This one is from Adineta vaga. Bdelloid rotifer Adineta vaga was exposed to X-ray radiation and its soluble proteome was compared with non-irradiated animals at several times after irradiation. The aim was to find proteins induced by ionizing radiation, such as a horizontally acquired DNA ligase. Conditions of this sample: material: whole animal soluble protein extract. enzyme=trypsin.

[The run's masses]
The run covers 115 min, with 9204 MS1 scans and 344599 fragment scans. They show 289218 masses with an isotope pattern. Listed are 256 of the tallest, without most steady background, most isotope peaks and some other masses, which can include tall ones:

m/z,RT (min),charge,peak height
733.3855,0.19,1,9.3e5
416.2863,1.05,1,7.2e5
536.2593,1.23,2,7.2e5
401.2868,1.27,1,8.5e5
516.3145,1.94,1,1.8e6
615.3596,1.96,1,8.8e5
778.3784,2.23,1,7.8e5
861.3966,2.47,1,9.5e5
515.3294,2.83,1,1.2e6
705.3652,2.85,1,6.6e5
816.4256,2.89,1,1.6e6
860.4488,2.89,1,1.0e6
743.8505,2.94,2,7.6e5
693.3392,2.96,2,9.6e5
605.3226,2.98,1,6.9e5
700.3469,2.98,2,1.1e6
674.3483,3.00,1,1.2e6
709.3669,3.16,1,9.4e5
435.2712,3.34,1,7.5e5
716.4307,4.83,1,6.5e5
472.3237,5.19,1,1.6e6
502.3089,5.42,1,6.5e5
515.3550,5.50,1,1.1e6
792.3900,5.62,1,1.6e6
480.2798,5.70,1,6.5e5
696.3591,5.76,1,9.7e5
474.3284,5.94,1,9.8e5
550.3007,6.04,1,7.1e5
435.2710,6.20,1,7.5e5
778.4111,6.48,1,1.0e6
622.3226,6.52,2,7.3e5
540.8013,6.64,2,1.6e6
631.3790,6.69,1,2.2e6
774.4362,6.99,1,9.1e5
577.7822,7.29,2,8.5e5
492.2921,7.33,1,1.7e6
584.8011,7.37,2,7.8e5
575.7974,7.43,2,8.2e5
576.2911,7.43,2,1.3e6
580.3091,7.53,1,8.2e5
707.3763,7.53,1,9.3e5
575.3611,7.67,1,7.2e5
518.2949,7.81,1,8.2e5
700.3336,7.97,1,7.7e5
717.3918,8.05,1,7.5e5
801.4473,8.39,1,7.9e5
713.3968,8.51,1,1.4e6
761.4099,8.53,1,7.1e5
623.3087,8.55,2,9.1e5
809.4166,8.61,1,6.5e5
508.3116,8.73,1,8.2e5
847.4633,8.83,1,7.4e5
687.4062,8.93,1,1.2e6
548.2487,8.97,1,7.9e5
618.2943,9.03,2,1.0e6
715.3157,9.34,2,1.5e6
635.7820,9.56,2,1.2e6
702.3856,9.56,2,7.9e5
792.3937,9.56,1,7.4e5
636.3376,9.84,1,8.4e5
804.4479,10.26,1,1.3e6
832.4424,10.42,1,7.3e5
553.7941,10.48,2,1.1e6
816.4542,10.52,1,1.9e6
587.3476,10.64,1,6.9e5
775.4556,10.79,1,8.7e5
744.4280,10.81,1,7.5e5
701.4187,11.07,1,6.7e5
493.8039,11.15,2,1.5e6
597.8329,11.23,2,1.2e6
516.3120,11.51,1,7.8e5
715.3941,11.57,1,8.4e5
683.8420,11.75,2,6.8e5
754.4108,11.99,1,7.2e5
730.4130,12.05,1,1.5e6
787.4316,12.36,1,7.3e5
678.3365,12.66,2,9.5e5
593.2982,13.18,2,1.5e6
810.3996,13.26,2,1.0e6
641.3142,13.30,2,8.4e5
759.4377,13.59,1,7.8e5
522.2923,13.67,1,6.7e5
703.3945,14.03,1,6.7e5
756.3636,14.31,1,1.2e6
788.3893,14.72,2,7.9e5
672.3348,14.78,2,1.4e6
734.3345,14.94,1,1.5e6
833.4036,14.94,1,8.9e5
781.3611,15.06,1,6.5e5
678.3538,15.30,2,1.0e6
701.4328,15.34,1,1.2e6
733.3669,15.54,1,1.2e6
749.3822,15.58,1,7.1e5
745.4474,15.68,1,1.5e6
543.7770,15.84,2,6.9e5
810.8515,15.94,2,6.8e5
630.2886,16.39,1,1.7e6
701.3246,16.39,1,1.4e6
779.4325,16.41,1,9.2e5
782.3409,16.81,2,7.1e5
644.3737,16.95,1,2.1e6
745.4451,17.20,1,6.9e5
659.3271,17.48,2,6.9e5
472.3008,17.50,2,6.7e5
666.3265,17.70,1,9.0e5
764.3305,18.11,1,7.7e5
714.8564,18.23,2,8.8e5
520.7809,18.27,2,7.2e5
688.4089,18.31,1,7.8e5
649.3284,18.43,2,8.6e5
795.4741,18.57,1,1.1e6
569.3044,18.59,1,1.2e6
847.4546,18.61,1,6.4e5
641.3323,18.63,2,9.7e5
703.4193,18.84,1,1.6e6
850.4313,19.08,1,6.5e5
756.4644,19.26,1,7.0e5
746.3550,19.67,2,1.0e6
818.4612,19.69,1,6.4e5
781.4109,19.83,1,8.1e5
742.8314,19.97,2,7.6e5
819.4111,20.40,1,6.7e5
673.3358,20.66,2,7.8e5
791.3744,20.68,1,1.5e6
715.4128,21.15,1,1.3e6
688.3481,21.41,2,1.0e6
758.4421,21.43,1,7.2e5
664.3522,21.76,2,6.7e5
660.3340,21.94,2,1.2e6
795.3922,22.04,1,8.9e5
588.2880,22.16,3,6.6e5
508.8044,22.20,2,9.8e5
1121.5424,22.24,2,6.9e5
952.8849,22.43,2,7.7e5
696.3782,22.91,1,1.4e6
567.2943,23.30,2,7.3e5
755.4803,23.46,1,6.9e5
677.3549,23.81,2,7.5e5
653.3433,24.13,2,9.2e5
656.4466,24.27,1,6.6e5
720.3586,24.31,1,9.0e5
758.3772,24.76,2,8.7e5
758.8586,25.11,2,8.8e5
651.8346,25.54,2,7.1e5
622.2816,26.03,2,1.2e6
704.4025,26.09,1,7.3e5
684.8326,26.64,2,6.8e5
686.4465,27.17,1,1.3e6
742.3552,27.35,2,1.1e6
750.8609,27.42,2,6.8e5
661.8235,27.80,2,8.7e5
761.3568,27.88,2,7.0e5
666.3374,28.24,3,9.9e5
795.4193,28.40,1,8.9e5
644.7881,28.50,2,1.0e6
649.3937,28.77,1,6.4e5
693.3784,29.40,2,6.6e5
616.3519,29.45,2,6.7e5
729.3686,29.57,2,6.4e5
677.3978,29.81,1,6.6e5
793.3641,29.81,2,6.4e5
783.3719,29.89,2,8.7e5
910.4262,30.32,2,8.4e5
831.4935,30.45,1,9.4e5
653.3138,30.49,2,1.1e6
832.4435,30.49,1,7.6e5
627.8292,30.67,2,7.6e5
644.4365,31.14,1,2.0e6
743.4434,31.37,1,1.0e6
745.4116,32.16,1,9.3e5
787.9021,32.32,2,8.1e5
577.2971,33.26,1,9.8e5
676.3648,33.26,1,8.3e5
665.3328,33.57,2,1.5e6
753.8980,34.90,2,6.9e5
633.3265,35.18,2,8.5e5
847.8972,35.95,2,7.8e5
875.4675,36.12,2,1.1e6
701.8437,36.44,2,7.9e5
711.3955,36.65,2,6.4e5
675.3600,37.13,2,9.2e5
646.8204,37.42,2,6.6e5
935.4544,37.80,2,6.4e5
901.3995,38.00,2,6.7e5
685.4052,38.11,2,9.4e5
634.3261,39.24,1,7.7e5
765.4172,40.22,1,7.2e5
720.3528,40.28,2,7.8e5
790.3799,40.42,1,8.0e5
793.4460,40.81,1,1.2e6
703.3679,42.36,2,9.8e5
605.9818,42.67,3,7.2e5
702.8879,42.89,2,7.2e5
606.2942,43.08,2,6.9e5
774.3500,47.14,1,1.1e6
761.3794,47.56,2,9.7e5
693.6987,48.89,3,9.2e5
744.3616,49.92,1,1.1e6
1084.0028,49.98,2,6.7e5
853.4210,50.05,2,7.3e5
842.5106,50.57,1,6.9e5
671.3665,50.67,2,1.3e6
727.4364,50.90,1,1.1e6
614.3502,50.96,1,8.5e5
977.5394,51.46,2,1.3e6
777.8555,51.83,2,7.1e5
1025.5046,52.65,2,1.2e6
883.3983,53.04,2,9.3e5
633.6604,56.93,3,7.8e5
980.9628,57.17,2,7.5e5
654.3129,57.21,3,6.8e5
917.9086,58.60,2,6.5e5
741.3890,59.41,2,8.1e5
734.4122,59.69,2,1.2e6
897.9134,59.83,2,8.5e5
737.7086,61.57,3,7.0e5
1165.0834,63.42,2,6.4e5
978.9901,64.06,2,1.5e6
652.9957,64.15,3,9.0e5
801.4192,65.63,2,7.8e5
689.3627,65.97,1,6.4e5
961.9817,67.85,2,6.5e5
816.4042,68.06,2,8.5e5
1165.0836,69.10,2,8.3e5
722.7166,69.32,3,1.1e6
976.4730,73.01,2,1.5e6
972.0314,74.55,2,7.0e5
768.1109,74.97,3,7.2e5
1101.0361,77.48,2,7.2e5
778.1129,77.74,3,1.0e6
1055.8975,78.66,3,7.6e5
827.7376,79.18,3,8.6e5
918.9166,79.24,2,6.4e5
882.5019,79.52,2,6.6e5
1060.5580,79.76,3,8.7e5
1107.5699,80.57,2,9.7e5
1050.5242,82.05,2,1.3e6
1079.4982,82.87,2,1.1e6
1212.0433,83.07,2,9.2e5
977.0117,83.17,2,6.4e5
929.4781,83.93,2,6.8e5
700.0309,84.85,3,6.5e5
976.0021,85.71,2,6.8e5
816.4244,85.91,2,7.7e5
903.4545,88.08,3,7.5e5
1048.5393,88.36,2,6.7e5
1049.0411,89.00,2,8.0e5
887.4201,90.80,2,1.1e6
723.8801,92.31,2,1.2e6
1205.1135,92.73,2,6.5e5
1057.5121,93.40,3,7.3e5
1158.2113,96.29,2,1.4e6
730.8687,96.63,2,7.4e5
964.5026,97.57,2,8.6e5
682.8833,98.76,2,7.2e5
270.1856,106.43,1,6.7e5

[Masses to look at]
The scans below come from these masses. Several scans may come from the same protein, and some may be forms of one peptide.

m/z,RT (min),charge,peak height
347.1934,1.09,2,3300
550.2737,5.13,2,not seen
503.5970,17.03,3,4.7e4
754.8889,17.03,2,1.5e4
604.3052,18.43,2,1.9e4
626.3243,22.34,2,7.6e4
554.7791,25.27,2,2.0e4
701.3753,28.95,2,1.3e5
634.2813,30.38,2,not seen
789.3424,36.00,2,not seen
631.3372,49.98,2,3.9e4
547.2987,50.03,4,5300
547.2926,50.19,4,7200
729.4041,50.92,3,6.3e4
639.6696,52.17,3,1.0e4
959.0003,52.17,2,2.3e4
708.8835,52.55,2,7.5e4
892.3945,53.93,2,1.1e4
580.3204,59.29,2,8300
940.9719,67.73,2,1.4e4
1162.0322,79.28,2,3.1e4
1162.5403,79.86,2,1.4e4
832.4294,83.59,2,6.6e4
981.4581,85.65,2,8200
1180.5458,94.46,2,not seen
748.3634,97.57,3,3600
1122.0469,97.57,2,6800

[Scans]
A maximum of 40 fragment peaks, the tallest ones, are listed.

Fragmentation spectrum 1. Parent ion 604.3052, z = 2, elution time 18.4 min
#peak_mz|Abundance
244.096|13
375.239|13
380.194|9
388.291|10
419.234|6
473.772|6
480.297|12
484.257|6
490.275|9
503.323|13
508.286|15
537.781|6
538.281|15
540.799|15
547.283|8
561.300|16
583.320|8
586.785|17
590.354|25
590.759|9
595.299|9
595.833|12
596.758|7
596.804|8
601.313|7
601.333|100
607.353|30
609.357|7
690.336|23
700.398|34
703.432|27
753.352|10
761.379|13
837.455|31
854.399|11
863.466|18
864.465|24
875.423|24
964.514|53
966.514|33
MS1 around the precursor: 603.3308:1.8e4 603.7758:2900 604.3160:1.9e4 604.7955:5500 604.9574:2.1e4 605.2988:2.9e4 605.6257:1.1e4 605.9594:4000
Matched peaks:
244.096 b(2)
388.291 y(3)
503.323 y(4)
537.781 y(9)-18(2+)
538.281 y(9)-17(2+)
590.354 y(5)
595.299 precursor-18(2+)
703.432 y(6)
863.466 y(7)
964.514 y(8)
Candidate: DQTC[+57.0215]LSDLKK, 95%
Further peaks fit a co-eluting peptide: KLEHVPELSR/2 at m/z 604.34, with y(3) 375.239, b(4) 508.286, y(5) 601.333, b(5) 607.353, y(6) 700.398, y(7) 837.455

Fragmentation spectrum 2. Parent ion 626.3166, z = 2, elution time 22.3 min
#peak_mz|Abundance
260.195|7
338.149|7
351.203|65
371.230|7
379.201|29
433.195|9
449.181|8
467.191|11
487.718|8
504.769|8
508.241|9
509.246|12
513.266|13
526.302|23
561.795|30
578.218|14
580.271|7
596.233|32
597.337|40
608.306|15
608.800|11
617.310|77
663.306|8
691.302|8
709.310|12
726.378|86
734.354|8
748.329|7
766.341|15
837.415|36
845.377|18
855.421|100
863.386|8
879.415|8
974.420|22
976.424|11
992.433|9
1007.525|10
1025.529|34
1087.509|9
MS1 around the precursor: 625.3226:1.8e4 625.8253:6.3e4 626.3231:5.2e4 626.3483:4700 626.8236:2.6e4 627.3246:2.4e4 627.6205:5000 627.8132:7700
Matched peaks:
260.195 y(2)
338.149 int(EAH)
371.230 y(3)-18
379.201 b(4)-18
467.191 int(EEAH)
487.718 b(9)-18(2+)
508.241 b(5)-18
513.266 y(9)(2+)
526.302 y(4)
561.795 y(10)(2+)
597.337 y(5)
617.310 precursor-18(2+)
726.378 y(6)
837.415 y(7)-18
845.377 b(8)-18
855.421 y(7)
863.386 b(8)
974.420 b(9)-18
992.433 b(9)
1007.525 y(9)-18
1025.529 y(9)
1087.509 b(10)-18
Candidate: EPGIEEAHEIK, 99%

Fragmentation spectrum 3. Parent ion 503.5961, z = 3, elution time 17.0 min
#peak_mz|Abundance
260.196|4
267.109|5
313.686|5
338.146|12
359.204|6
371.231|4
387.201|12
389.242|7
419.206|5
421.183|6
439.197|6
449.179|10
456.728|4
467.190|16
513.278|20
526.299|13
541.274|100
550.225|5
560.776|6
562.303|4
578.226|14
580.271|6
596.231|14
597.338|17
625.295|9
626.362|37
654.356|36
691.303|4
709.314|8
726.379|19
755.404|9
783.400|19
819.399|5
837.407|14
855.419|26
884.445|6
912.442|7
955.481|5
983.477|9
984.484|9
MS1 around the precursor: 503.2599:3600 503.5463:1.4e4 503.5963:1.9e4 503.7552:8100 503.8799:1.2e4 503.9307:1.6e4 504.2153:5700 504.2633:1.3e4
Matched peaks:
260.196 y(2)
267.109 int(HE)
338.146 int(EAH)
359.204 a(3)
371.231 y(3)-18
387.201 b(3)
389.242 y(3)
419.206 y(7)-18(2+)
456.728 b(8)(2+)
467.190 int(EEAH)
513.278 a(5)
526.299 y(4)
541.274 b(5)
560.776 b(10)(2+)
597.338 y(5)
625.295 b(11)(2+)
626.362 a(6)
654.356 b(6)
726.379 y(6)
755.404 a(7)
783.400 b(7)
837.407 y(7)-18
855.419 y(7)
884.445 a(8)
912.442 b(8)
955.481 a(9)
983.477 b(9)
984.484 b(9) 13C
Candidate: SRE[+14.0157]PGIEEAHEIK, 50% or SR[+14.0157]EPGIEEAHEIK, 40%
Positional isomers that this scan does not fully resolve.

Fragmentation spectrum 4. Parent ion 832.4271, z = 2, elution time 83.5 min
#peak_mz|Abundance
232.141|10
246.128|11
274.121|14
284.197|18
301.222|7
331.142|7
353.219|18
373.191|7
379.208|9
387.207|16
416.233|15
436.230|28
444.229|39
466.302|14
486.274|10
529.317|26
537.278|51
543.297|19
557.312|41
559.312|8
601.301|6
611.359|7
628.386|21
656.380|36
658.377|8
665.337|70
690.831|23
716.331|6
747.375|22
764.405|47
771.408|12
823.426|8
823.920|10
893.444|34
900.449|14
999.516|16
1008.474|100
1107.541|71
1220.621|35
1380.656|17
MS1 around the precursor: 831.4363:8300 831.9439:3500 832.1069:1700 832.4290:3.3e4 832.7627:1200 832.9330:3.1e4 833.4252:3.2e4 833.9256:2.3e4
Matched peaks:
232.141 y(2)
246.128 int(LC[+57.0215]-28)
274.121 int(LC[+57.0215])
284.197 b(3)
373.191 int(C[+57.0215]LV)
379.208 y(3)
387.207 int(ILC[+57.0215])
416.233 a(4)
436.230 y(4)
444.229 b(4)
486.274 int(LC[+57.0215]LV)
529.317 a(5)
537.278 y(5)
557.312 b(5)
628.386 a(6)
656.380 b(6)
665.337 y(6)
690.831 y(12)(2+)
747.375 y(13)(2+)
764.405 y(7)
771.408 b(7)
823.426 precursor-18(2+)
823.920 precursor-17(2+)
893.444 y(8)
900.449 b(8)
999.516 b(9)
1008.474 y(9)
1107.541 y(10)
1220.621 y(11)
1380.656 y(12)
Candidate: GILC[+57.0215]LVDEVQTGFGR, 99%

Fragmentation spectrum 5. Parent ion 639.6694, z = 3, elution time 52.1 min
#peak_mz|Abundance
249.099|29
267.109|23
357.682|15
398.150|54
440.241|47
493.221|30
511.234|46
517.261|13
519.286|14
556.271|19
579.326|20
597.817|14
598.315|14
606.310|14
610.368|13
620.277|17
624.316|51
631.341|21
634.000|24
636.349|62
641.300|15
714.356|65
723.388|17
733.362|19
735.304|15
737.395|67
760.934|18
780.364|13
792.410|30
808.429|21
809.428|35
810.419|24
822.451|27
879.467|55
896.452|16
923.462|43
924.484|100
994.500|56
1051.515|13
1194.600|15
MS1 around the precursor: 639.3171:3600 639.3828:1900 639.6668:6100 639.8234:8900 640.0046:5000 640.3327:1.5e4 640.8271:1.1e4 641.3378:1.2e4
Matched peaks:
249.099 b(2)-18
267.109 b(2)
398.150 b(3)
440.241 y(8)(2+)
493.221 b(4)-18
511.234 b(4)
597.817 y(11)(2+)
598.315 y(11)(2+) 13C
606.310 b(5)-18
610.368 y(5)
624.316 b(5)
634.000 precursor-17(3+)
723.388 b(6)
792.410 b(7)-18
810.419 b(7)
822.451 y(7)
879.467 y(8)
994.500 y(9)
1194.600 y(11)
Candidate: EHMIIVSLDGPDHNVIK, 99%

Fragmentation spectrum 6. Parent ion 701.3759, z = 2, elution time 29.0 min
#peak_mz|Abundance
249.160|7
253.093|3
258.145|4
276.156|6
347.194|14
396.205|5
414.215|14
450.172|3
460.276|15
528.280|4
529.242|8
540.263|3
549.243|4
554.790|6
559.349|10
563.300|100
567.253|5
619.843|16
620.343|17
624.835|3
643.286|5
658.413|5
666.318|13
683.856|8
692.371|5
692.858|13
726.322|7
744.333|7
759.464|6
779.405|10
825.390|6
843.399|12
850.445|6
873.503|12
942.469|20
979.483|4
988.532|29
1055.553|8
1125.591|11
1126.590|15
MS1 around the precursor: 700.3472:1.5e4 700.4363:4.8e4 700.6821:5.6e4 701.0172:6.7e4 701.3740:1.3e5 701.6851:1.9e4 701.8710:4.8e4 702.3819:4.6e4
Matched peaks:
249.160 a(2)
253.093 int(HD)
258.145 y(2)-18
276.156 y(2)
347.194 y(3)
396.205 b(3)-18
414.215 b(3)
460.276 y(4)
528.280 b(9)(2+)
529.242 b(4)
554.790 b(10)-18(2+)
559.349 y(5)
563.300 y(10)(2+)
619.843 y(11)(2+)
620.343 y(11)(2+) 13C
643.286 b(5)
658.413 y(6)
692.371 precursor-18(2+)
692.858 precursor-17(2+)
726.322 b(6)-18
744.333 b(6)
759.464 y(7)
825.390 b(7)-18
843.399 b(7)
873.503 y(8)
942.469 b(8)
988.532 y(9)
1055.553 b(9)
1125.591 y(10)
1126.590 b(10)
Candidate: YLHDNTVVLAEK, 99%

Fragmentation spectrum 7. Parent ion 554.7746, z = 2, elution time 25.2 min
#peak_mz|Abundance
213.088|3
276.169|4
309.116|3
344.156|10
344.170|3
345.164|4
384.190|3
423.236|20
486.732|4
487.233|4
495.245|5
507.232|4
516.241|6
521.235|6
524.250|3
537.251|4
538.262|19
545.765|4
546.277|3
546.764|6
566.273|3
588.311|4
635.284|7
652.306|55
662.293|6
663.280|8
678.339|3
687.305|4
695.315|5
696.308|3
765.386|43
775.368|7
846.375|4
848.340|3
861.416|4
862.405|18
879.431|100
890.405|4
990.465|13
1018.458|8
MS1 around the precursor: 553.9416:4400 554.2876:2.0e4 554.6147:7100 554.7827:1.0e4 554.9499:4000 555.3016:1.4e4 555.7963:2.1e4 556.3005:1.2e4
Matched peaks:
213.088 b(2)-17
276.169 y(2)
344.156 b(3)
423.236 y(3)
495.245 y(8)-18(2+)
521.235 y(4)-17
538.262 y(4)
545.765 precursor-18(2+)
635.284 y(5)-17
652.306 y(5)
765.386 y(6)
861.416 y(7)-18
862.405 y(7)-17
879.431 y(7)
990.465 y(8)-17
Candidate: TQNLNDFTR, 99%

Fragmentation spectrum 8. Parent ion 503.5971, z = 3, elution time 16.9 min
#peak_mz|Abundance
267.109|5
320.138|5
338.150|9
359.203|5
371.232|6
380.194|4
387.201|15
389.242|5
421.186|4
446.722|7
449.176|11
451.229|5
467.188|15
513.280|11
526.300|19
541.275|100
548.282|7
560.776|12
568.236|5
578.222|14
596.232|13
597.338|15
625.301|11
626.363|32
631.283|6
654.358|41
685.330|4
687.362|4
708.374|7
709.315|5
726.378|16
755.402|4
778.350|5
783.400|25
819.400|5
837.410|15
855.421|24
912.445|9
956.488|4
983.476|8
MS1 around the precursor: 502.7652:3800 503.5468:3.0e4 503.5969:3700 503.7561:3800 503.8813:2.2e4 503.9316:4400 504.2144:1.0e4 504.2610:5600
Matched peaks:
267.109 int(HE)
320.138 int(EAH-18)
338.150 int(EAH)
359.203 a(3)
371.232 y(3)-18
380.194 int(HEI)
387.201 b(3)
389.242 y(3)
451.229 int(AHEI)
467.188 int(EEAH)
513.280 a(5)
526.300 y(4)
541.275 b(5)
560.776 b(10)(2+)
597.338 y(5)
625.301 b(11)(2+)
626.363 a(6)
654.358 b(6)
708.374 y(6)-18
726.378 y(6)
783.400 b(7)
837.410 y(7)-18
855.421 y(7)
912.445 b(8)
983.476 b(9)
Candidate: SRE[+14.0157]PGIEEAHEIK, 50% or SR[+14.0157]EPGIEEAHEIK, 40%
Positional isomers that this scan does not fully resolve.

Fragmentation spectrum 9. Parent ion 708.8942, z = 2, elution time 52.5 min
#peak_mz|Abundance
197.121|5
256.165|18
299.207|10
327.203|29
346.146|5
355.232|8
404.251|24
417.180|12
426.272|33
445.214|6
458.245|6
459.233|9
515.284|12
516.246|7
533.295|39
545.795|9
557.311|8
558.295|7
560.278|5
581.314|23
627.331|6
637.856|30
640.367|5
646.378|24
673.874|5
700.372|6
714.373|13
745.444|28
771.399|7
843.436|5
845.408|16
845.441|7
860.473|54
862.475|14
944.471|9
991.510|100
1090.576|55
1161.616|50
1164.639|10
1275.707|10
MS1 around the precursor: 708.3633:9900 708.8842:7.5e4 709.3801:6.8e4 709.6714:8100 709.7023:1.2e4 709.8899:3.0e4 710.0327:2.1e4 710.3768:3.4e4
Matched peaks:
256.165 b(3)
299.207 a(4)
327.203 b(4)
346.146 int(VMD)
355.232 int(AIAV)
404.251 y(3)
417.180 int(AVMD)
426.272 b(5)
445.214 int(VMDV)
515.284 y(4)-18
533.295 y(4)
545.795 y(9)(2+)
557.311 b(6)
581.314 y(10)(2+)
627.331 b(12)-17(2+)
637.856 y(11)(2+)
646.378 y(5)
700.372 precursor-17(2+)
745.444 y(6)
771.399 b(8)
843.436 y(7)-17
860.473 y(7)
991.510 y(8)
1090.576 y(9)
1161.616 y(10)
Candidate: AAIAVMDVIEKEK, 99%

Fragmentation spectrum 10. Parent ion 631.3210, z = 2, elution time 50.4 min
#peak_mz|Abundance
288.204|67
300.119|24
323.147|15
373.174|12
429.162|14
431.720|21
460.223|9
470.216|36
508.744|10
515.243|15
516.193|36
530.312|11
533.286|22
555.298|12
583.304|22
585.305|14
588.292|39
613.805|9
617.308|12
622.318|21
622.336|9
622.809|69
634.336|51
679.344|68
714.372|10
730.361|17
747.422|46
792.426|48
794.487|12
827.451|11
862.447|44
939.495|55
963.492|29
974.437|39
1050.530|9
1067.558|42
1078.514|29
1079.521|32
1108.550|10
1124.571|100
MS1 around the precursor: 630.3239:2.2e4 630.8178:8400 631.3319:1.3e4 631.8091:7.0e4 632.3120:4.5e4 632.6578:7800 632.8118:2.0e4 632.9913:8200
Matched peaks:
288.204 y(2)
323.147 b(3)
470.216 b(4)
515.243 y(4)-17
583.304 b(5)
622.318 precursor-18(2+)
622.809 precursor-17(2+)
679.344 y(5)
730.361 b(6)
792.426 y(6)
939.495 y(7)
974.437 b(8)
1050.530 y(8)-17
1067.558 y(8)
1124.571 y(9)
Candidate: HGQFIFEDLR, 99%

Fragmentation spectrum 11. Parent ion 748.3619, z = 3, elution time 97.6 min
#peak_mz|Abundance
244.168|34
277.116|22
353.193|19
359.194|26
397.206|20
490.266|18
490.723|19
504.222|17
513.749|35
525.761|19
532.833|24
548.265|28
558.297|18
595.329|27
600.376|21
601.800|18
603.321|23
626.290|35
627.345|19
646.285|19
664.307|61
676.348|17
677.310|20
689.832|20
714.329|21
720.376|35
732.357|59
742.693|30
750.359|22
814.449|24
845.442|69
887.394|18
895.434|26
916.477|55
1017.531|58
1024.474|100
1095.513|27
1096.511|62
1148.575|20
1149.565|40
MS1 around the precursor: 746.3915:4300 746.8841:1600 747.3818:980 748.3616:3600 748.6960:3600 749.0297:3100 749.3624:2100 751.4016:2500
Matched peaks:
244.168 y(2)
359.194 y(3)
504.222 b(8)-17(2+)
548.265 b(9)(2+)
601.800 y(11)-17(2+)
603.321 y(5)
664.307 b(11)(2+)
732.357 y(6)
742.693 precursor-17(3+)
845.442 y(7)
895.434 b(7)
916.477 y(8)
1017.531 y(9)
1024.474 b(8)
1095.513 b(9)
1148.575 y(10)
Candidate: DRDFTLFEAMTALELMDPK, 99%

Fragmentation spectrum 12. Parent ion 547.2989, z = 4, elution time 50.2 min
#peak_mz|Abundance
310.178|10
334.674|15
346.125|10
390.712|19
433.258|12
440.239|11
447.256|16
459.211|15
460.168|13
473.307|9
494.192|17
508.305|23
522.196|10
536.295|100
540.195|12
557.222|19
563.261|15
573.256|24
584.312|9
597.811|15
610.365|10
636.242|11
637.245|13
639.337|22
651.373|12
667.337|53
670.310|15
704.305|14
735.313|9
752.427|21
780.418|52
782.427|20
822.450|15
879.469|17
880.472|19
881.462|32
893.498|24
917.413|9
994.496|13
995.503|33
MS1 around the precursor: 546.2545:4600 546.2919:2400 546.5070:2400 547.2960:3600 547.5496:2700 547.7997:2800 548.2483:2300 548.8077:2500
Against scan 5, the neutral mass is about 269.18 Da heavier. Shared peaks include scan 5's y(5), y(7), y(8), y(8)(2+), y(9) and y(11)(2+). Shifted by that mass: scan 5's b(2) to 536.295 (b(4) here), b(3) to 667.337 (b(5) here), b(4) to 780.418 (b(6) here), b(5) to 893.498 (b(7) here).
Matched peaks:
390.712 b(6)(2+)
440.239 y(8)(2+)
447.256 b(7)(2+)
473.307 y(4)
536.295 b(4)
563.261 int(PDHNV)
597.811 y(11)(2+)
610.365 y(5)
639.337 a(5)
667.337 b(5)
752.427 a(6)
780.418 b(6)
822.450 y(7)
879.469 y(8)
880.472 y(8) 13C
893.498 b(7)
994.496 y(9)
Candidate: LREHMIIVSLDGPDHNVIK, 99%

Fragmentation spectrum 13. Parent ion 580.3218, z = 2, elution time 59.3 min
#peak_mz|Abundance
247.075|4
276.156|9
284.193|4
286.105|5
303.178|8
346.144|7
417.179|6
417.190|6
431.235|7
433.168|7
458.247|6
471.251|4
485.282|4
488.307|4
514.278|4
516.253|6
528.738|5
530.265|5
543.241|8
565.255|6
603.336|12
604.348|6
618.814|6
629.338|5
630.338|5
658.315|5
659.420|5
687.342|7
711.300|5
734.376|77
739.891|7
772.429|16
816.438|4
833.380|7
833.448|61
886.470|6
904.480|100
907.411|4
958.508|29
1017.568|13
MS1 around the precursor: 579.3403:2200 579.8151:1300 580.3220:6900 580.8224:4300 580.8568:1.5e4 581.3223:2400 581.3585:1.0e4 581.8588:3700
Relative to scan 9, this peptide measures about 257.14 Da lighter. Moved by the same mass: scan 9's y(4) to 276.156 (y(2) here), y(6) to 488.307 (y(4) here), y(7) to 603.336 (y(5) here), y(8) to 734.376 (y(6) here), y(9) to 833.448 (y(7) here).
Matched peaks:
247.075 int(MD)
276.156 y(2)
346.144 int(VMD)
417.179 int(AVMD)
488.307 y(4)
603.336 y(5)
734.376 y(6)
833.448 y(7)
886.470 y(8)-18
904.480 y(8)
1017.568 y(9)
Candidate: AAIAVMDVIEK, 99%

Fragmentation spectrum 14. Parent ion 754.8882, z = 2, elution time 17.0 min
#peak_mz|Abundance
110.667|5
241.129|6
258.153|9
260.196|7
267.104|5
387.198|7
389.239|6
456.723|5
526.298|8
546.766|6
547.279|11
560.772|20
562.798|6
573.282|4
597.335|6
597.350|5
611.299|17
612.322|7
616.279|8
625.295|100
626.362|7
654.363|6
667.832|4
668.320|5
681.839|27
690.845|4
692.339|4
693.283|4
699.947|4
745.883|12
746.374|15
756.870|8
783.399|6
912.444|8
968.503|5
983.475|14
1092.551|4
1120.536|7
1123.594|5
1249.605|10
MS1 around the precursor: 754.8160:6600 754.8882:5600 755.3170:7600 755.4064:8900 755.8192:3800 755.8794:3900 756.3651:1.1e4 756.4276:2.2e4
Relative to scan 2, this peptide measures about 257.14 Da heavier. The peaks in common include scan 2's y(2), y(4) and y(5). Moved by the same mass: scan 2's b(8) to 1120.536 (b(10) here).
Matched peaks:
241.129 b(2)-17
258.153 b(2)
260.196 y(2)
387.198 b(3)
389.239 y(3)
456.723 b(8)(2+)
526.298 y(4)
560.772 b(10)(2+)
597.335 y(5)
616.279 b(11)-18(2+)
625.295 b(11)(2+)
626.362 a(6)
654.363 b(6)
681.839 b(12)(2+)
745.883 precursor-18(2+)
746.374 precursor-17(2+)
783.399 b(7)
912.444 b(8)
968.503 y(8)
983.475 b(9)
1120.536 b(10)
Candidate: SR[+14.0157]EPGIEEAHEIK, 85% or something else, 15%

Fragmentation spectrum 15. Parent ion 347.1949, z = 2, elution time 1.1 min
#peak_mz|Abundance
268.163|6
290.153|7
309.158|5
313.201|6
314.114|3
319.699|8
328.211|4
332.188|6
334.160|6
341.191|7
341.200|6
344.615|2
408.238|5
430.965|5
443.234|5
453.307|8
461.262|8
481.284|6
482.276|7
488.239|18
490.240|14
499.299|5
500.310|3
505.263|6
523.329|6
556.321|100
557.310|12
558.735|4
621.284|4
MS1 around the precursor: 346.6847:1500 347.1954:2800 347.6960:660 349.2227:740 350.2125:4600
Matched peaks:
268.163 int(GLP)
482.276 y(5)-17
499.299 y(5)
556.321 y(6)
Candidate: HGLPGGR, 35% or something else, 65%

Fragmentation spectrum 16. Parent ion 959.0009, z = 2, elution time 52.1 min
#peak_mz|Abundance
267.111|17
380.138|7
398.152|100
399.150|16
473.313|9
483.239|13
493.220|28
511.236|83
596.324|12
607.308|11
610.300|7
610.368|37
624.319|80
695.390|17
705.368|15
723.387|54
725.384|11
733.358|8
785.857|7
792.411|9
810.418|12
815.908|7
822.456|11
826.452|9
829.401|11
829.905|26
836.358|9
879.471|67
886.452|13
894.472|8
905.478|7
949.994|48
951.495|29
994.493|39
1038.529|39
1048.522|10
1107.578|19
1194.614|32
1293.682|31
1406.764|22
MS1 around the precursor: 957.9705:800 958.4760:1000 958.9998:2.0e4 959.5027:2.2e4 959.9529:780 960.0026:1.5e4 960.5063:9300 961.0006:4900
The same neutral mass as scan 5, in a different charge state and at about the same time. Shared peaks include that scan's b(5), b(6), b(7), y(5), y(7), y(8), y(9) and y(11).
Matched peaks:
267.111 b(2)
380.138 b(3)-18
398.152 b(3)
473.313 y(4)
483.239 a(4)
493.220 b(4)-18
511.236 b(4)
596.324 a(5)
610.368 y(5)
624.319 b(5)
695.390 a(6)
705.368 b(6)-18
723.387 b(6)
792.411 b(7)-18
810.418 b(7)
822.456 y(7)
829.401 b(15)(2+)
879.471 y(8)
894.472 y(16)(2+)
949.994 precursor-18(2+)
994.493 y(9)
1038.529 b(9)
1107.578 y(10)
1194.614 y(11)
1293.682 y(12)
1406.764 y(13)
Candidate: EHMIIVSLDGPDHNVIK, 99%

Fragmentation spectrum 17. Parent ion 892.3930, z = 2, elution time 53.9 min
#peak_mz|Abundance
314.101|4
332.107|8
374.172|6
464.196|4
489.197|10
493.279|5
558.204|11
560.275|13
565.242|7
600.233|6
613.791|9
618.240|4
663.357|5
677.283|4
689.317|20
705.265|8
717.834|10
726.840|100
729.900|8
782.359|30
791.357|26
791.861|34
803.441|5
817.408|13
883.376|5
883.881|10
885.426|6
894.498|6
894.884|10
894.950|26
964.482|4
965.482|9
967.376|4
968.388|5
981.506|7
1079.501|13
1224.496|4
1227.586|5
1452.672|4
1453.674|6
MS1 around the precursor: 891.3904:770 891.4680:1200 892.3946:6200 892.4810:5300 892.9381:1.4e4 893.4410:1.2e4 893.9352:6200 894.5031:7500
Matched peaks:
314.101 b(3)-18
332.107 b(3)
374.172 int(PEF)
489.197 int(PEFD)
558.204 b(5)
560.275 y(4)
613.791 y(9)(2+)
677.283 a(6)
689.317 y(5)
705.265 b(6)
717.834 y(11)-18(2+)
726.840 y(11)(2+)
782.359 y(12)-18(2+)
791.357 y(12)(2+)
791.861 y(12)(2+) 13C
817.408 y(6)
883.376 precursor-18(2+)
883.881 precursor-17(2+)
964.482 y(7)
967.376 b(8)
968.388 b(8) 13C
1079.501 y(8)
1224.496 b(10)
1452.672 y(11)
1453.674 y(11) 13C
Candidate: SDEPEFDFKEYYSK, 99%

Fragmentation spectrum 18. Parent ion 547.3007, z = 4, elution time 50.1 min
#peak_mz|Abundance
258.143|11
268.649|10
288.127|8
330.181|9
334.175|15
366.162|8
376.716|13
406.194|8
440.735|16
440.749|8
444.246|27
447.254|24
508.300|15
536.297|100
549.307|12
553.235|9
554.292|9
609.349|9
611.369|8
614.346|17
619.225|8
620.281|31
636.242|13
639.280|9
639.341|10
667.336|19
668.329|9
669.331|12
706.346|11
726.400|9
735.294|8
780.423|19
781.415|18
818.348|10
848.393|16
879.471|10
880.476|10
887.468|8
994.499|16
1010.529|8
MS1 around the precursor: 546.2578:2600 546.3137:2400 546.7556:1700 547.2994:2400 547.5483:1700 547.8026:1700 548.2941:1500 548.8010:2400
The same precursor as scan 12 and at about the same time. Recurring here: that scan's b(4), b(5), b(6), b(7)(2+), y(8) and y(9).
Matched peaks:
268.649 b(4)(2+)
334.175 b(5)(2+)
447.254 b(7)(2+)
508.300 a(4)
536.297 b(4)
554.292 y(10)(2+)
639.341 a(5)
667.336 b(5)
780.423 b(6)
879.471 y(8)
880.476 y(8) 13C
994.499 y(9)
Candidate: LREHMIIVSLDGPDHNVIK, 90%

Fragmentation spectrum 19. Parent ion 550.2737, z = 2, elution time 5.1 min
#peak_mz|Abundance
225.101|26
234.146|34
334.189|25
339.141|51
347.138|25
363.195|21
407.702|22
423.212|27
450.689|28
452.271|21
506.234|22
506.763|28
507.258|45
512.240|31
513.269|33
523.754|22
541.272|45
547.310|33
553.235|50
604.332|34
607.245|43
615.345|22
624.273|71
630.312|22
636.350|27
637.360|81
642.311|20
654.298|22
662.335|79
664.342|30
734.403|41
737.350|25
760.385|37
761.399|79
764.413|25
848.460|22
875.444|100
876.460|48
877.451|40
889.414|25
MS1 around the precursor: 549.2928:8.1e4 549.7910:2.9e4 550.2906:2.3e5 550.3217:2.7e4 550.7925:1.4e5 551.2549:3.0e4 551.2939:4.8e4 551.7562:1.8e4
Matched peaks:
225.101 b(2)
234.146 y(2)
339.141 b(3)
506.763 y(9)(2+)
541.272 precursor-18(2+)
547.310 y(5)
553.235 b(5)
607.245 b(6)-17
624.273 b(6)
662.335 y(6)
737.350 b(7)
761.399 y(7)
875.444 y(8)
Candidate: SHNVDAIESK, 99%

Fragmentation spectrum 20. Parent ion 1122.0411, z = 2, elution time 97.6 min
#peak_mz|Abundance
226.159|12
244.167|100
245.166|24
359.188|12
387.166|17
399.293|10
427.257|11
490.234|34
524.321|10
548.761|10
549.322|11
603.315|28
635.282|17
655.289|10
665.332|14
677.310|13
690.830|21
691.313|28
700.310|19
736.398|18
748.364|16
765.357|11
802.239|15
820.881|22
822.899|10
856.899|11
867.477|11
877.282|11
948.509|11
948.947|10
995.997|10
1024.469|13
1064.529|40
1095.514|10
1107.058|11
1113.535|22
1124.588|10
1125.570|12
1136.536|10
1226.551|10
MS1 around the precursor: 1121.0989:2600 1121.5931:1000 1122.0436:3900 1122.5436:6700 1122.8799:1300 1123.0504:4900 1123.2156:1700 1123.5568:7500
The same neutral mass as scan 11, in a different charge state and at about the same time. Shared peaks include scan 11's b(8), b(9), y(2), y(3) and y(5).
Matched peaks:
244.167 y(2)
359.188 y(3)
387.166 b(3)
427.257 int(ALEL)
490.234 y(4)
603.315 y(5)
635.282 b(5)
655.289 b(11)-18(2+)
690.830 b(12)-18(2+)
691.313 b(12)-17(2+)
748.364 b(6)
820.881 b(14)(2+)
1024.469 b(8)
1064.529 y(18)(2+)
1095.514 b(9)
1113.535 precursor-17(2+)
1226.551 b(10)
Candidate: DRDFTLFEAMTALELMDPK, 99%

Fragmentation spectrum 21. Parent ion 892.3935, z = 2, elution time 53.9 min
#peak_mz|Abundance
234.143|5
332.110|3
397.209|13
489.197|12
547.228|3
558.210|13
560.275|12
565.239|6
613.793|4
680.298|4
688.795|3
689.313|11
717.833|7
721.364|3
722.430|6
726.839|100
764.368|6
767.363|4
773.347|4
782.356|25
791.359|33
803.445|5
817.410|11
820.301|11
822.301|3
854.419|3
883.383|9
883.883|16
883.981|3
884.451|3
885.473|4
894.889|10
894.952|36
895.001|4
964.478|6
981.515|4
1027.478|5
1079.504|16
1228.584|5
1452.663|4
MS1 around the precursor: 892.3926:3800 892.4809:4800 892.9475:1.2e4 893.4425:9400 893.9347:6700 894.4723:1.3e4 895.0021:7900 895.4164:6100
The same precursor as scan 17 and at about the same time. Shared peaks include scan 17's y(5), y(6), y(7), y(8), y(9)(2+), y(11), y(11)(2+) and y(12)(2+).
Matched peaks:
234.143 y(2)
332.110 b(3)
397.209 y(3)
489.197 int(PEFD)
558.210 b(5)
560.275 y(4)
613.793 y(9)(2+)
689.313 y(5)
717.833 y(11)-18(2+)
726.839 y(11)(2+)
764.368 int(PEFDFK)
782.356 y(12)-18(2+)
791.359 y(12)(2+)
817.410 y(6)
820.301 b(7)
883.383 precursor-18(2+)
883.883 precursor-17(2+)
964.478 y(7)
1079.504 y(8)
1452.663 y(11)
Candidate: SDEPEFDFKEYYSK, 99%

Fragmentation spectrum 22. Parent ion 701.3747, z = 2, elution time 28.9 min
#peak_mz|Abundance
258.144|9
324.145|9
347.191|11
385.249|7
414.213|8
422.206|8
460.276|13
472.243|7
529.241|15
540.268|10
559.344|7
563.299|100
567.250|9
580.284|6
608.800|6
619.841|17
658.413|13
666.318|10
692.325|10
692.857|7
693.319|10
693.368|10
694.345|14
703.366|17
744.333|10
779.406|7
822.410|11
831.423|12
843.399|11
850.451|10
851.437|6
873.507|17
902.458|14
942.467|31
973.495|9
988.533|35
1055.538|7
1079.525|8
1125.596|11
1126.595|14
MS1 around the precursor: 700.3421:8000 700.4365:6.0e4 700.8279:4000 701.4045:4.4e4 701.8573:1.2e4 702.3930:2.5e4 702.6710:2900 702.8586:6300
Same precursor as scan 6 and at about the same time. Shared peaks include scan 6's y(4), y(5), y(6), y(8), y(9), y(10), y(10)(2+) and y(11)(2+).
Matched peaks:
258.144 y(2)-18
347.191 y(3)
414.213 b(3)
422.206 b(7)(2+)
460.276 y(4)
529.241 b(4)
559.344 y(5)
563.299 y(10)(2+)
619.841 y(11)(2+)
658.413 y(6)
692.857 precursor-17(2+)
744.333 b(6)
843.399 b(7)
873.507 y(8)
942.467 b(8)
988.533 y(9)
1055.538 b(9)
1125.596 y(10)
1126.595 b(10)
Candidate: YLHDNTVVLAEK, 99%

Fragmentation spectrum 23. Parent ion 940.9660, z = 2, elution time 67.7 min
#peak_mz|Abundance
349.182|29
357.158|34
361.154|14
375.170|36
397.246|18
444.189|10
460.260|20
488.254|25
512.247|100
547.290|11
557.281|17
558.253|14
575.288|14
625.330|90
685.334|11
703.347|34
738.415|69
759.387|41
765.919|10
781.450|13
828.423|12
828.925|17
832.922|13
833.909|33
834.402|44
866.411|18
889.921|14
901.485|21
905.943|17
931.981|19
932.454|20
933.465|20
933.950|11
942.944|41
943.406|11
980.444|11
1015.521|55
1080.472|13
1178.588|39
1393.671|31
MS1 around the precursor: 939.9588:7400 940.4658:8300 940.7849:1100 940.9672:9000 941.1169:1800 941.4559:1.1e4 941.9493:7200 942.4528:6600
Matched peaks:
349.182 y(3)
357.158 b(3)-18
361.154 int(C[+57.0215]LS)
375.170 b(3)
460.260 a(4)
488.254 b(4)
512.247 y(4)
547.290 a(5)
557.281 b(5)-18
575.288 b(5)
625.330 y(5)
685.334 b(6)-18
703.347 b(6)
738.415 y(6)
833.909 y(13)(2+)
866.411 b(7)
901.485 y(7)
932.454 precursor-17(2+)
980.444 b(8)
1015.521 y(8)
1178.588 y(9)
1393.671 y(11)
Candidate: LTC[+57.0215]LSQYNYLIYSSR, 99%

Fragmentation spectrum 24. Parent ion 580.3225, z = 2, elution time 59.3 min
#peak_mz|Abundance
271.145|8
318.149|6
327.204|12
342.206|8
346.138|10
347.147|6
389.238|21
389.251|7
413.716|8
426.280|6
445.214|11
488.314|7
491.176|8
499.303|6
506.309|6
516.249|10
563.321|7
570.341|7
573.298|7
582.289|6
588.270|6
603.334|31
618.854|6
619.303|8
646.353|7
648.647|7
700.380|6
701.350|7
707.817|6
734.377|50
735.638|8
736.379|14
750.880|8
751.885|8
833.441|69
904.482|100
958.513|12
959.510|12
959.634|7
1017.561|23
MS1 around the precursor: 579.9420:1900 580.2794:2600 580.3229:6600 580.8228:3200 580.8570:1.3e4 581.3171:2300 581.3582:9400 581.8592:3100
Same precursor as scan 13 and at about the same time. Recurring here: scan 13's y(4), y(5), y(6), y(7), y(8) and y(9).
Matched peaks:
327.204 b(4)
389.238 y(3)
445.214 int(VMDV)
488.314 y(4)
603.334 y(5)
734.377 y(6)
833.441 y(7)
904.482 y(8)
1017.561 y(9)
Candidate: AAIAVMDVIEK, 99%

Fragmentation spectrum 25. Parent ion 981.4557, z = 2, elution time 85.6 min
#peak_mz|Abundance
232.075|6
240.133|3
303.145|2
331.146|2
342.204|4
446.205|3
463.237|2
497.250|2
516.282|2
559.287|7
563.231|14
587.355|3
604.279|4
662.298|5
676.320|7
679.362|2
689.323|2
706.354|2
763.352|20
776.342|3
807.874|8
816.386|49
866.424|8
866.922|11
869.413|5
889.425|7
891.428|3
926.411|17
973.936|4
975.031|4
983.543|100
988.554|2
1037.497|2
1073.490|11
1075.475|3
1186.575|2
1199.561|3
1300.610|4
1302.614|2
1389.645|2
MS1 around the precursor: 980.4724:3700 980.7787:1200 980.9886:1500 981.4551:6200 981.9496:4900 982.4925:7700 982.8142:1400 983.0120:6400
Matched peaks:
232.075 b(2)
303.145 a(3)
331.146 b(3)
446.205 int(PFSN)
559.287 int(PFSNL)
563.231 y(4)
662.298 b(6)
676.320 y(5)
706.354 int(PFSNLF)
763.352 y(6)
776.342 b(7)
807.874 y(13)-17(2+)
816.386 y(13)(2+)
889.425 b(8)
926.411 y(7)
1073.490 y(8)
1186.575 y(9)
1199.561 b(10)
1300.610 y(10)
Candidate: AC[+57.0215]VPFSNLFYSLC[+57.0215]NNR, 99%

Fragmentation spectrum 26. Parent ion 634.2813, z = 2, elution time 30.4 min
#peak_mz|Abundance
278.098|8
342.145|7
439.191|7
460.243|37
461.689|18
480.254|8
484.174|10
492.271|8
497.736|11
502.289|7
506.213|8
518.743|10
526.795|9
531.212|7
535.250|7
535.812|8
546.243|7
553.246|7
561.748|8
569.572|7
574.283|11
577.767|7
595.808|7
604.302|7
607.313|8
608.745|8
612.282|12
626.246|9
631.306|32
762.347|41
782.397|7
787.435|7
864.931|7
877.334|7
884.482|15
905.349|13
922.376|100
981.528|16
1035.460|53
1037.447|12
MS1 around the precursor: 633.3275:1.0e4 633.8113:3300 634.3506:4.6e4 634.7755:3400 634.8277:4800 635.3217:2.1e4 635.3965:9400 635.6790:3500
Matched peaks:
460.243 y(4)
461.689 y(8)(2+)
506.213 b(4)
574.283 y(5)
631.306 y(6)
762.347 y(7)
905.349 y(8)-17
922.376 y(8)
1035.460 y(9)
Candidate: TMIC[+57.0215]MGNPDTK, 99%

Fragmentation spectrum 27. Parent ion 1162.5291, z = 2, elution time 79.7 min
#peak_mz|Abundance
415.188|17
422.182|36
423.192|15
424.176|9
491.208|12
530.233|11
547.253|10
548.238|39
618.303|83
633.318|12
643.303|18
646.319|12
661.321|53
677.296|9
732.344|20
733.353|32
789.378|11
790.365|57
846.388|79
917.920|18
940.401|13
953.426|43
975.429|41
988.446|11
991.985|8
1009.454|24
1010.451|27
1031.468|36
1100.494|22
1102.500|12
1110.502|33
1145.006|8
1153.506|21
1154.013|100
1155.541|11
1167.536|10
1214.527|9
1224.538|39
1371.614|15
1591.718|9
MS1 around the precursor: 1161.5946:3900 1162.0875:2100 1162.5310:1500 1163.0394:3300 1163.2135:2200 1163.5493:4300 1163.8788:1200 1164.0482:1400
Matched peaks:
422.182 y(3)
491.208 b(4)
530.233 b(5)-18
548.238 b(5)
618.303 y(5)
643.303 b(6)-18
661.321 b(6)
677.296 y(12)-18(2+)
732.344 y(6)
789.378 y(7)
790.365 b(7)
846.388 y(8)
953.426 b(8)
1009.454 y(9)
1010.451 y(9) 13C
1031.468 y(18)(2+)
1100.494 b(9)
1110.502 y(10)
1153.506 precursor-18(2+)
1154.013 precursor-17(2+)
1214.527 b(10)
1224.538 y(11)
1371.614 y(12)
Candidate: FDIN[+0.9840]GIEYFNTYGGNPVSC[+57.0215]R, 90%

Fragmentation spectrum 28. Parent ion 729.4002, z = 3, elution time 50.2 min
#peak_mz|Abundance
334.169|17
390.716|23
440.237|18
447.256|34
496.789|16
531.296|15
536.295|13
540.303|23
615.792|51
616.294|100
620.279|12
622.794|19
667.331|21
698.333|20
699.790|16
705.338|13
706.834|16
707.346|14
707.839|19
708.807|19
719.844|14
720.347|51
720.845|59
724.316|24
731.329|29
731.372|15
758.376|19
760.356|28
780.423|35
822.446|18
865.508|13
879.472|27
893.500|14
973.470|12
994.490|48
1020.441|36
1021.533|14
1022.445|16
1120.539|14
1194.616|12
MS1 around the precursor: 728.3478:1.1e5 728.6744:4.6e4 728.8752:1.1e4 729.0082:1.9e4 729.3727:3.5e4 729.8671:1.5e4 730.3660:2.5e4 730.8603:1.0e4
The same neutral mass as scan 18, at another charge and at about the same time. Recurring here: scan 18's b(4), b(5), b(5)(2+), b(6), b(7)(2+), y(8) and y(9).
Matched peaks:
334.169 b(5)(2+)
390.716 b(6)(2+)
440.237 y(8)(2+)
447.256 b(7)(2+)
496.789 b(8)(2+)
531.296 b(9)-18(2+)
536.295 b(4)
540.303 b(9)(2+)
667.331 b(5)
780.423 b(6)
822.446 y(7)
865.508 a(7)
879.472 y(8)
893.500 b(7)
994.490 y(9)
1194.616 y(11)
Candidate: LREHMIIVSLDGPDHNVIK, 99%

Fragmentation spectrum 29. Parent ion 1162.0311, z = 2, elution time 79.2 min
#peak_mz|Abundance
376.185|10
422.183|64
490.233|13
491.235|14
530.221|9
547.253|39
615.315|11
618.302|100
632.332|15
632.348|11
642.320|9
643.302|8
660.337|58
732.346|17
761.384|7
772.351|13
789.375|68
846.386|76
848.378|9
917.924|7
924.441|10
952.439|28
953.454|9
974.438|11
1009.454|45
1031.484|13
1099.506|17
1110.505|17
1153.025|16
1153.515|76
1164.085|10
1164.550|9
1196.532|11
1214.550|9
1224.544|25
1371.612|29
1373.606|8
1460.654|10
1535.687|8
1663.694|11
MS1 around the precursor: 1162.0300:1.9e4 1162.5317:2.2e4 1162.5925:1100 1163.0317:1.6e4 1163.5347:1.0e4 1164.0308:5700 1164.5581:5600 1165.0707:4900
Relative to scan 27, this peptide measures about 1.00 Da lighter. Recurring here: that scan's y(3), y(5), y(6), y(8), y(9), y(10), y(11) and y(12). Moved by the same mass: that scan's b(5) to 547.253, b(6) to 660.337, b(7) to 789.375, b(8) to 952.439, b(9) to 1099.506.
Matched peaks:
376.185 b(3)
422.183 y(3)
490.233 b(4)
530.221 b(5)-17
547.253 b(5)
618.302 y(5)
642.320 b(6)-18
643.302 b(6)-17
660.337 b(6)
732.346 y(6)
761.384 a(7)
772.351 b(7)-17
789.375 b(7)
846.386 y(8)
924.441 a(8)
952.439 b(8)
974.438 y(17)(2+)
1009.454 y(9)
1099.506 b(9)
1110.505 y(10)
1153.025 precursor-18(2+)
1153.515 precursor-17(2+)
1196.532 b(10)-17
1224.544 y(11)
1371.612 y(12)
1460.654 b(12)-17
1663.694 y(14)
Candidate: FDINGIEYFNTYGGNPVSC[+57.0215]R, 99%

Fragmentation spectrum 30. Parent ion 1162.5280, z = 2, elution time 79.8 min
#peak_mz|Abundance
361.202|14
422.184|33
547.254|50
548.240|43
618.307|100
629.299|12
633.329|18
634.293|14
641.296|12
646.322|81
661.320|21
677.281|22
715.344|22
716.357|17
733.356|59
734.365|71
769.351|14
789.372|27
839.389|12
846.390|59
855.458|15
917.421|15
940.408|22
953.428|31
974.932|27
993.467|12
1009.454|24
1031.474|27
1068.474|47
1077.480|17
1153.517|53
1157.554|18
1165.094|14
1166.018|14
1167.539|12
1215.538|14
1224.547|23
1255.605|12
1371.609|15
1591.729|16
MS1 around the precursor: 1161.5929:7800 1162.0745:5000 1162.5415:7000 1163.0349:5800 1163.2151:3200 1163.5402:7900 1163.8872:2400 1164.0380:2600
Same precursor as scan 27 and at about the same time. Shared peaks include that scan's y(3), y(5), y(7), y(8), y(9), y(11), y(12) and y(18)(2+).
Matched peaks:
422.184 y(3)
548.240 b(5)
618.307 y(5)
633.329 a(6)
661.320 b(6)
789.372 y(7)
846.390 y(8)
917.421 y(16)(2+)
953.428 b(8)
974.932 y(17)(2+)
1009.454 y(9)
1031.474 y(18)(2+)
1153.517 precursor-18(2+)
1224.547 y(11)
1371.609 y(12)
Candidate: FDIN[+0.9840]GIEYFNTYGGNPVSC[+57.0215]R, 90%

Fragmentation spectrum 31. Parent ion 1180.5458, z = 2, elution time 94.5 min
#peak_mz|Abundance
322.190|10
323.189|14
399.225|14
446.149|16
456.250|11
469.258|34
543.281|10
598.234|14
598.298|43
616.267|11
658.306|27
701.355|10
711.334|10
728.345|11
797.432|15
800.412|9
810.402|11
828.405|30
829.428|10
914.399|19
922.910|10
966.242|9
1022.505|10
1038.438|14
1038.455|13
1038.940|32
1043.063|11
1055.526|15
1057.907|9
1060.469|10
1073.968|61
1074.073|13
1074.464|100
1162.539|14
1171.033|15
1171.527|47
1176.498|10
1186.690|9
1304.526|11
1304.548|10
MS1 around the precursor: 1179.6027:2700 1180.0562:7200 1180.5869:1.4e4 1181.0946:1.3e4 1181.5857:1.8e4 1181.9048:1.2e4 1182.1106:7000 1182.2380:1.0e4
Matched peaks:
322.190 y(2)
469.258 y(3)
598.298 y(4)
711.334 b(8)-18
1060.469 y(8)
1171.527 precursor-18(2+)
1304.548 y(10)
Candidate: LIAN[+0.9840]GSDGITLEDFDAEEFFR, 60% or C[+57.0215]MPGTFRC[+57.0215]NSGLC[+57.0215]LPMRFR, 5% or something else, 35%
More than one peptide fits the precursor and some of the fragments.

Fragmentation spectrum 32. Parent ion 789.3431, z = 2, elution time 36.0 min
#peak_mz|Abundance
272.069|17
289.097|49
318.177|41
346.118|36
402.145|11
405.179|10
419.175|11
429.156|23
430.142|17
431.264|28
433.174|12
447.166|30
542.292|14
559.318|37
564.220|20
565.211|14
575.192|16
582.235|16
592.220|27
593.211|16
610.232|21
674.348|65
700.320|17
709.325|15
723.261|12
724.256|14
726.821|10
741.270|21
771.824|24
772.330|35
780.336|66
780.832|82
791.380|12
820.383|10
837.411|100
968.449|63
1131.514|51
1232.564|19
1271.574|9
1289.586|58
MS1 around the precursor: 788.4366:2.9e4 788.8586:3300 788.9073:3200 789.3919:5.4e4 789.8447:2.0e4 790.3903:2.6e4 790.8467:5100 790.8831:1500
Matched peaks:
272.069 b(2)-17
289.097 b(2)
318.177 y(3)
346.118 b(3)
429.156 b(4)-18
430.142 b(4)-17
431.264 y(4)
447.166 b(4)
542.292 y(5)-17
559.318 y(5)
582.235 a(5)
592.220 b(5)-18
610.232 b(5)
674.348 y(6)
700.320 y(12)-18(2+)
709.325 y(12)(2+)
723.261 b(6)-18
741.270 b(6)
780.336 precursor-18(2+)
780.832 precursor-17(2+)
820.383 y(7)-17
837.411 y(7)
968.449 y(8)
1131.514 y(9)
1232.564 y(10)
1271.574 y(11)-18
1289.586 y(11)
Candidate: C[+57.0215]QGTYMYDQLGNK, 99%

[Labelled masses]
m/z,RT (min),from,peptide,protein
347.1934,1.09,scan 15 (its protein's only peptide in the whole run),HGLPGGR (only a guess),"Glycosyltransferase 61 catalytic domain-containing protein (A0A815NAM5), if the peptide is right (rests on one peptide)"
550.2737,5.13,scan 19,SHNVDAIESK,Uncharacterized protein (A0A813XRA5)
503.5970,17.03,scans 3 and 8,SRE[+14.0157]PGIEEAHEIK (site uncertain),Uncharacterized protein (A0A813XRA5)
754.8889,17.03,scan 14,SR[+14.0157]EPGIEEAHEIK,Uncharacterized protein (A0A813XRA5)
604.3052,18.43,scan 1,DQTC[+57.0215]LSDLKK,Uncharacterized protein (A0A813XRA5)
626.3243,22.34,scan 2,EPGIEEAHEIK,Uncharacterized protein (A0A813XRA5)
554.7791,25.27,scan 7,TQNLNDFTR,J domain-containing protein (A0A815D9Z4)
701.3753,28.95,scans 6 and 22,YLHDNTVVLAEK,Uncharacterized protein (A0A813XRA5)
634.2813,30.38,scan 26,TMIC[+57.0215]MGNPDTK,FAD-binding domain-containing protein (A0A814MWD3)
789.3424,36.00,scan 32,C[+57.0215]QGTYMYDQLGNK,Uncharacterized protein (A0A813XRA5)
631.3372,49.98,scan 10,HGQFIFEDLR,FAD-binding domain-containing protein (A0A814MWD3)
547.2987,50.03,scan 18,LREHMIIVSLDGPDHNVIK,Uncharacterized protein (A0A813XRA5)
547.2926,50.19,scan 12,LREHMIIVSLDGPDHNVIK,Uncharacterized protein (A0A813XRA5)
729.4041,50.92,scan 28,LREHMIIVSLDGPDHNVIK,Uncharacterized protein (A0A813XRA5)
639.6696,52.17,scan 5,EHMIIVSLDGPDHNVIK,Uncharacterized protein (A0A813XRA5)
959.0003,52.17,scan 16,EHMIIVSLDGPDHNVIK,Uncharacterized protein (A0A813XRA5)
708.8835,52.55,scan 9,AAIAVMDVIEKEK,Uncharacterized protein (A0A813XRA5)
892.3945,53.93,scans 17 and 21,SDEPEFDFKEYYSK,Uncharacterized protein (A0A813XRA5)
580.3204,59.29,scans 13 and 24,AAIAVMDVIEK,Uncharacterized protein (A0A813XRA5)
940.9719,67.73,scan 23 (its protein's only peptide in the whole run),LTC[+57.0215]LSQYNYLIYSSR,Cell division cycle protein 123 (A0A815K959) (rests on one peptide)
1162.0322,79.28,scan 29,FDINGIEYFNTYGGNPVSC[+57.0215]R,a variant or close relative of Uncharacterized protein (A0A813XRA5)
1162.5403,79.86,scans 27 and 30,FDIN[+0.9840]GIEYFNTYGGNPVSC[+57.0215]R,a variant or close relative of Uncharacterized protein (A0A813XRA5)
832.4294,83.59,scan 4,GILC[+57.0215]LVDEVQTGFGR,Uncharacterized protein (A0A813XRA5)
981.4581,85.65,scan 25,AC[+57.0215]VPFSNLFYSLC[+57.0215]NNR,Uncharacterized protein (A0A813XRA5)
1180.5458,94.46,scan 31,LIAN[+0.9840]GSDGITLEDFDAEEFFR (uncertain),"J domain-containing protein (A0A815D9Z4), if the peptide is right"
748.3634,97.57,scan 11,DRDFTLFEAMTALELMDPK,a variant or close relative of Uncharacterized protein (A0A813XRA5)
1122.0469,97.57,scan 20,DRDFTLFEAMTALELMDPK,a variant or close relative of Uncharacterized protein (A0A813XRA5)

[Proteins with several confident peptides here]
- Scans 1, 2, 3, 4, 5, 6, 8, 9, 11, 12, 13, 14, 16, 17, 18, 19, 20, 21, 22, 24, 25, 27, 28, 29, 30 and 32: 15 peptides of Uncharacterized protein (EDS130_LOCUS8589, A0A813XRA5, Adineta ricciae) or of its close relatives.
- Scans 10 and 26: 2 peptides of FAD-binding domain-containing protein (EDS130_LOCUS35744, A0A814MWD3, Adineta ricciae). These scans cover residues 86-95 and 210-220 of its 415 residues.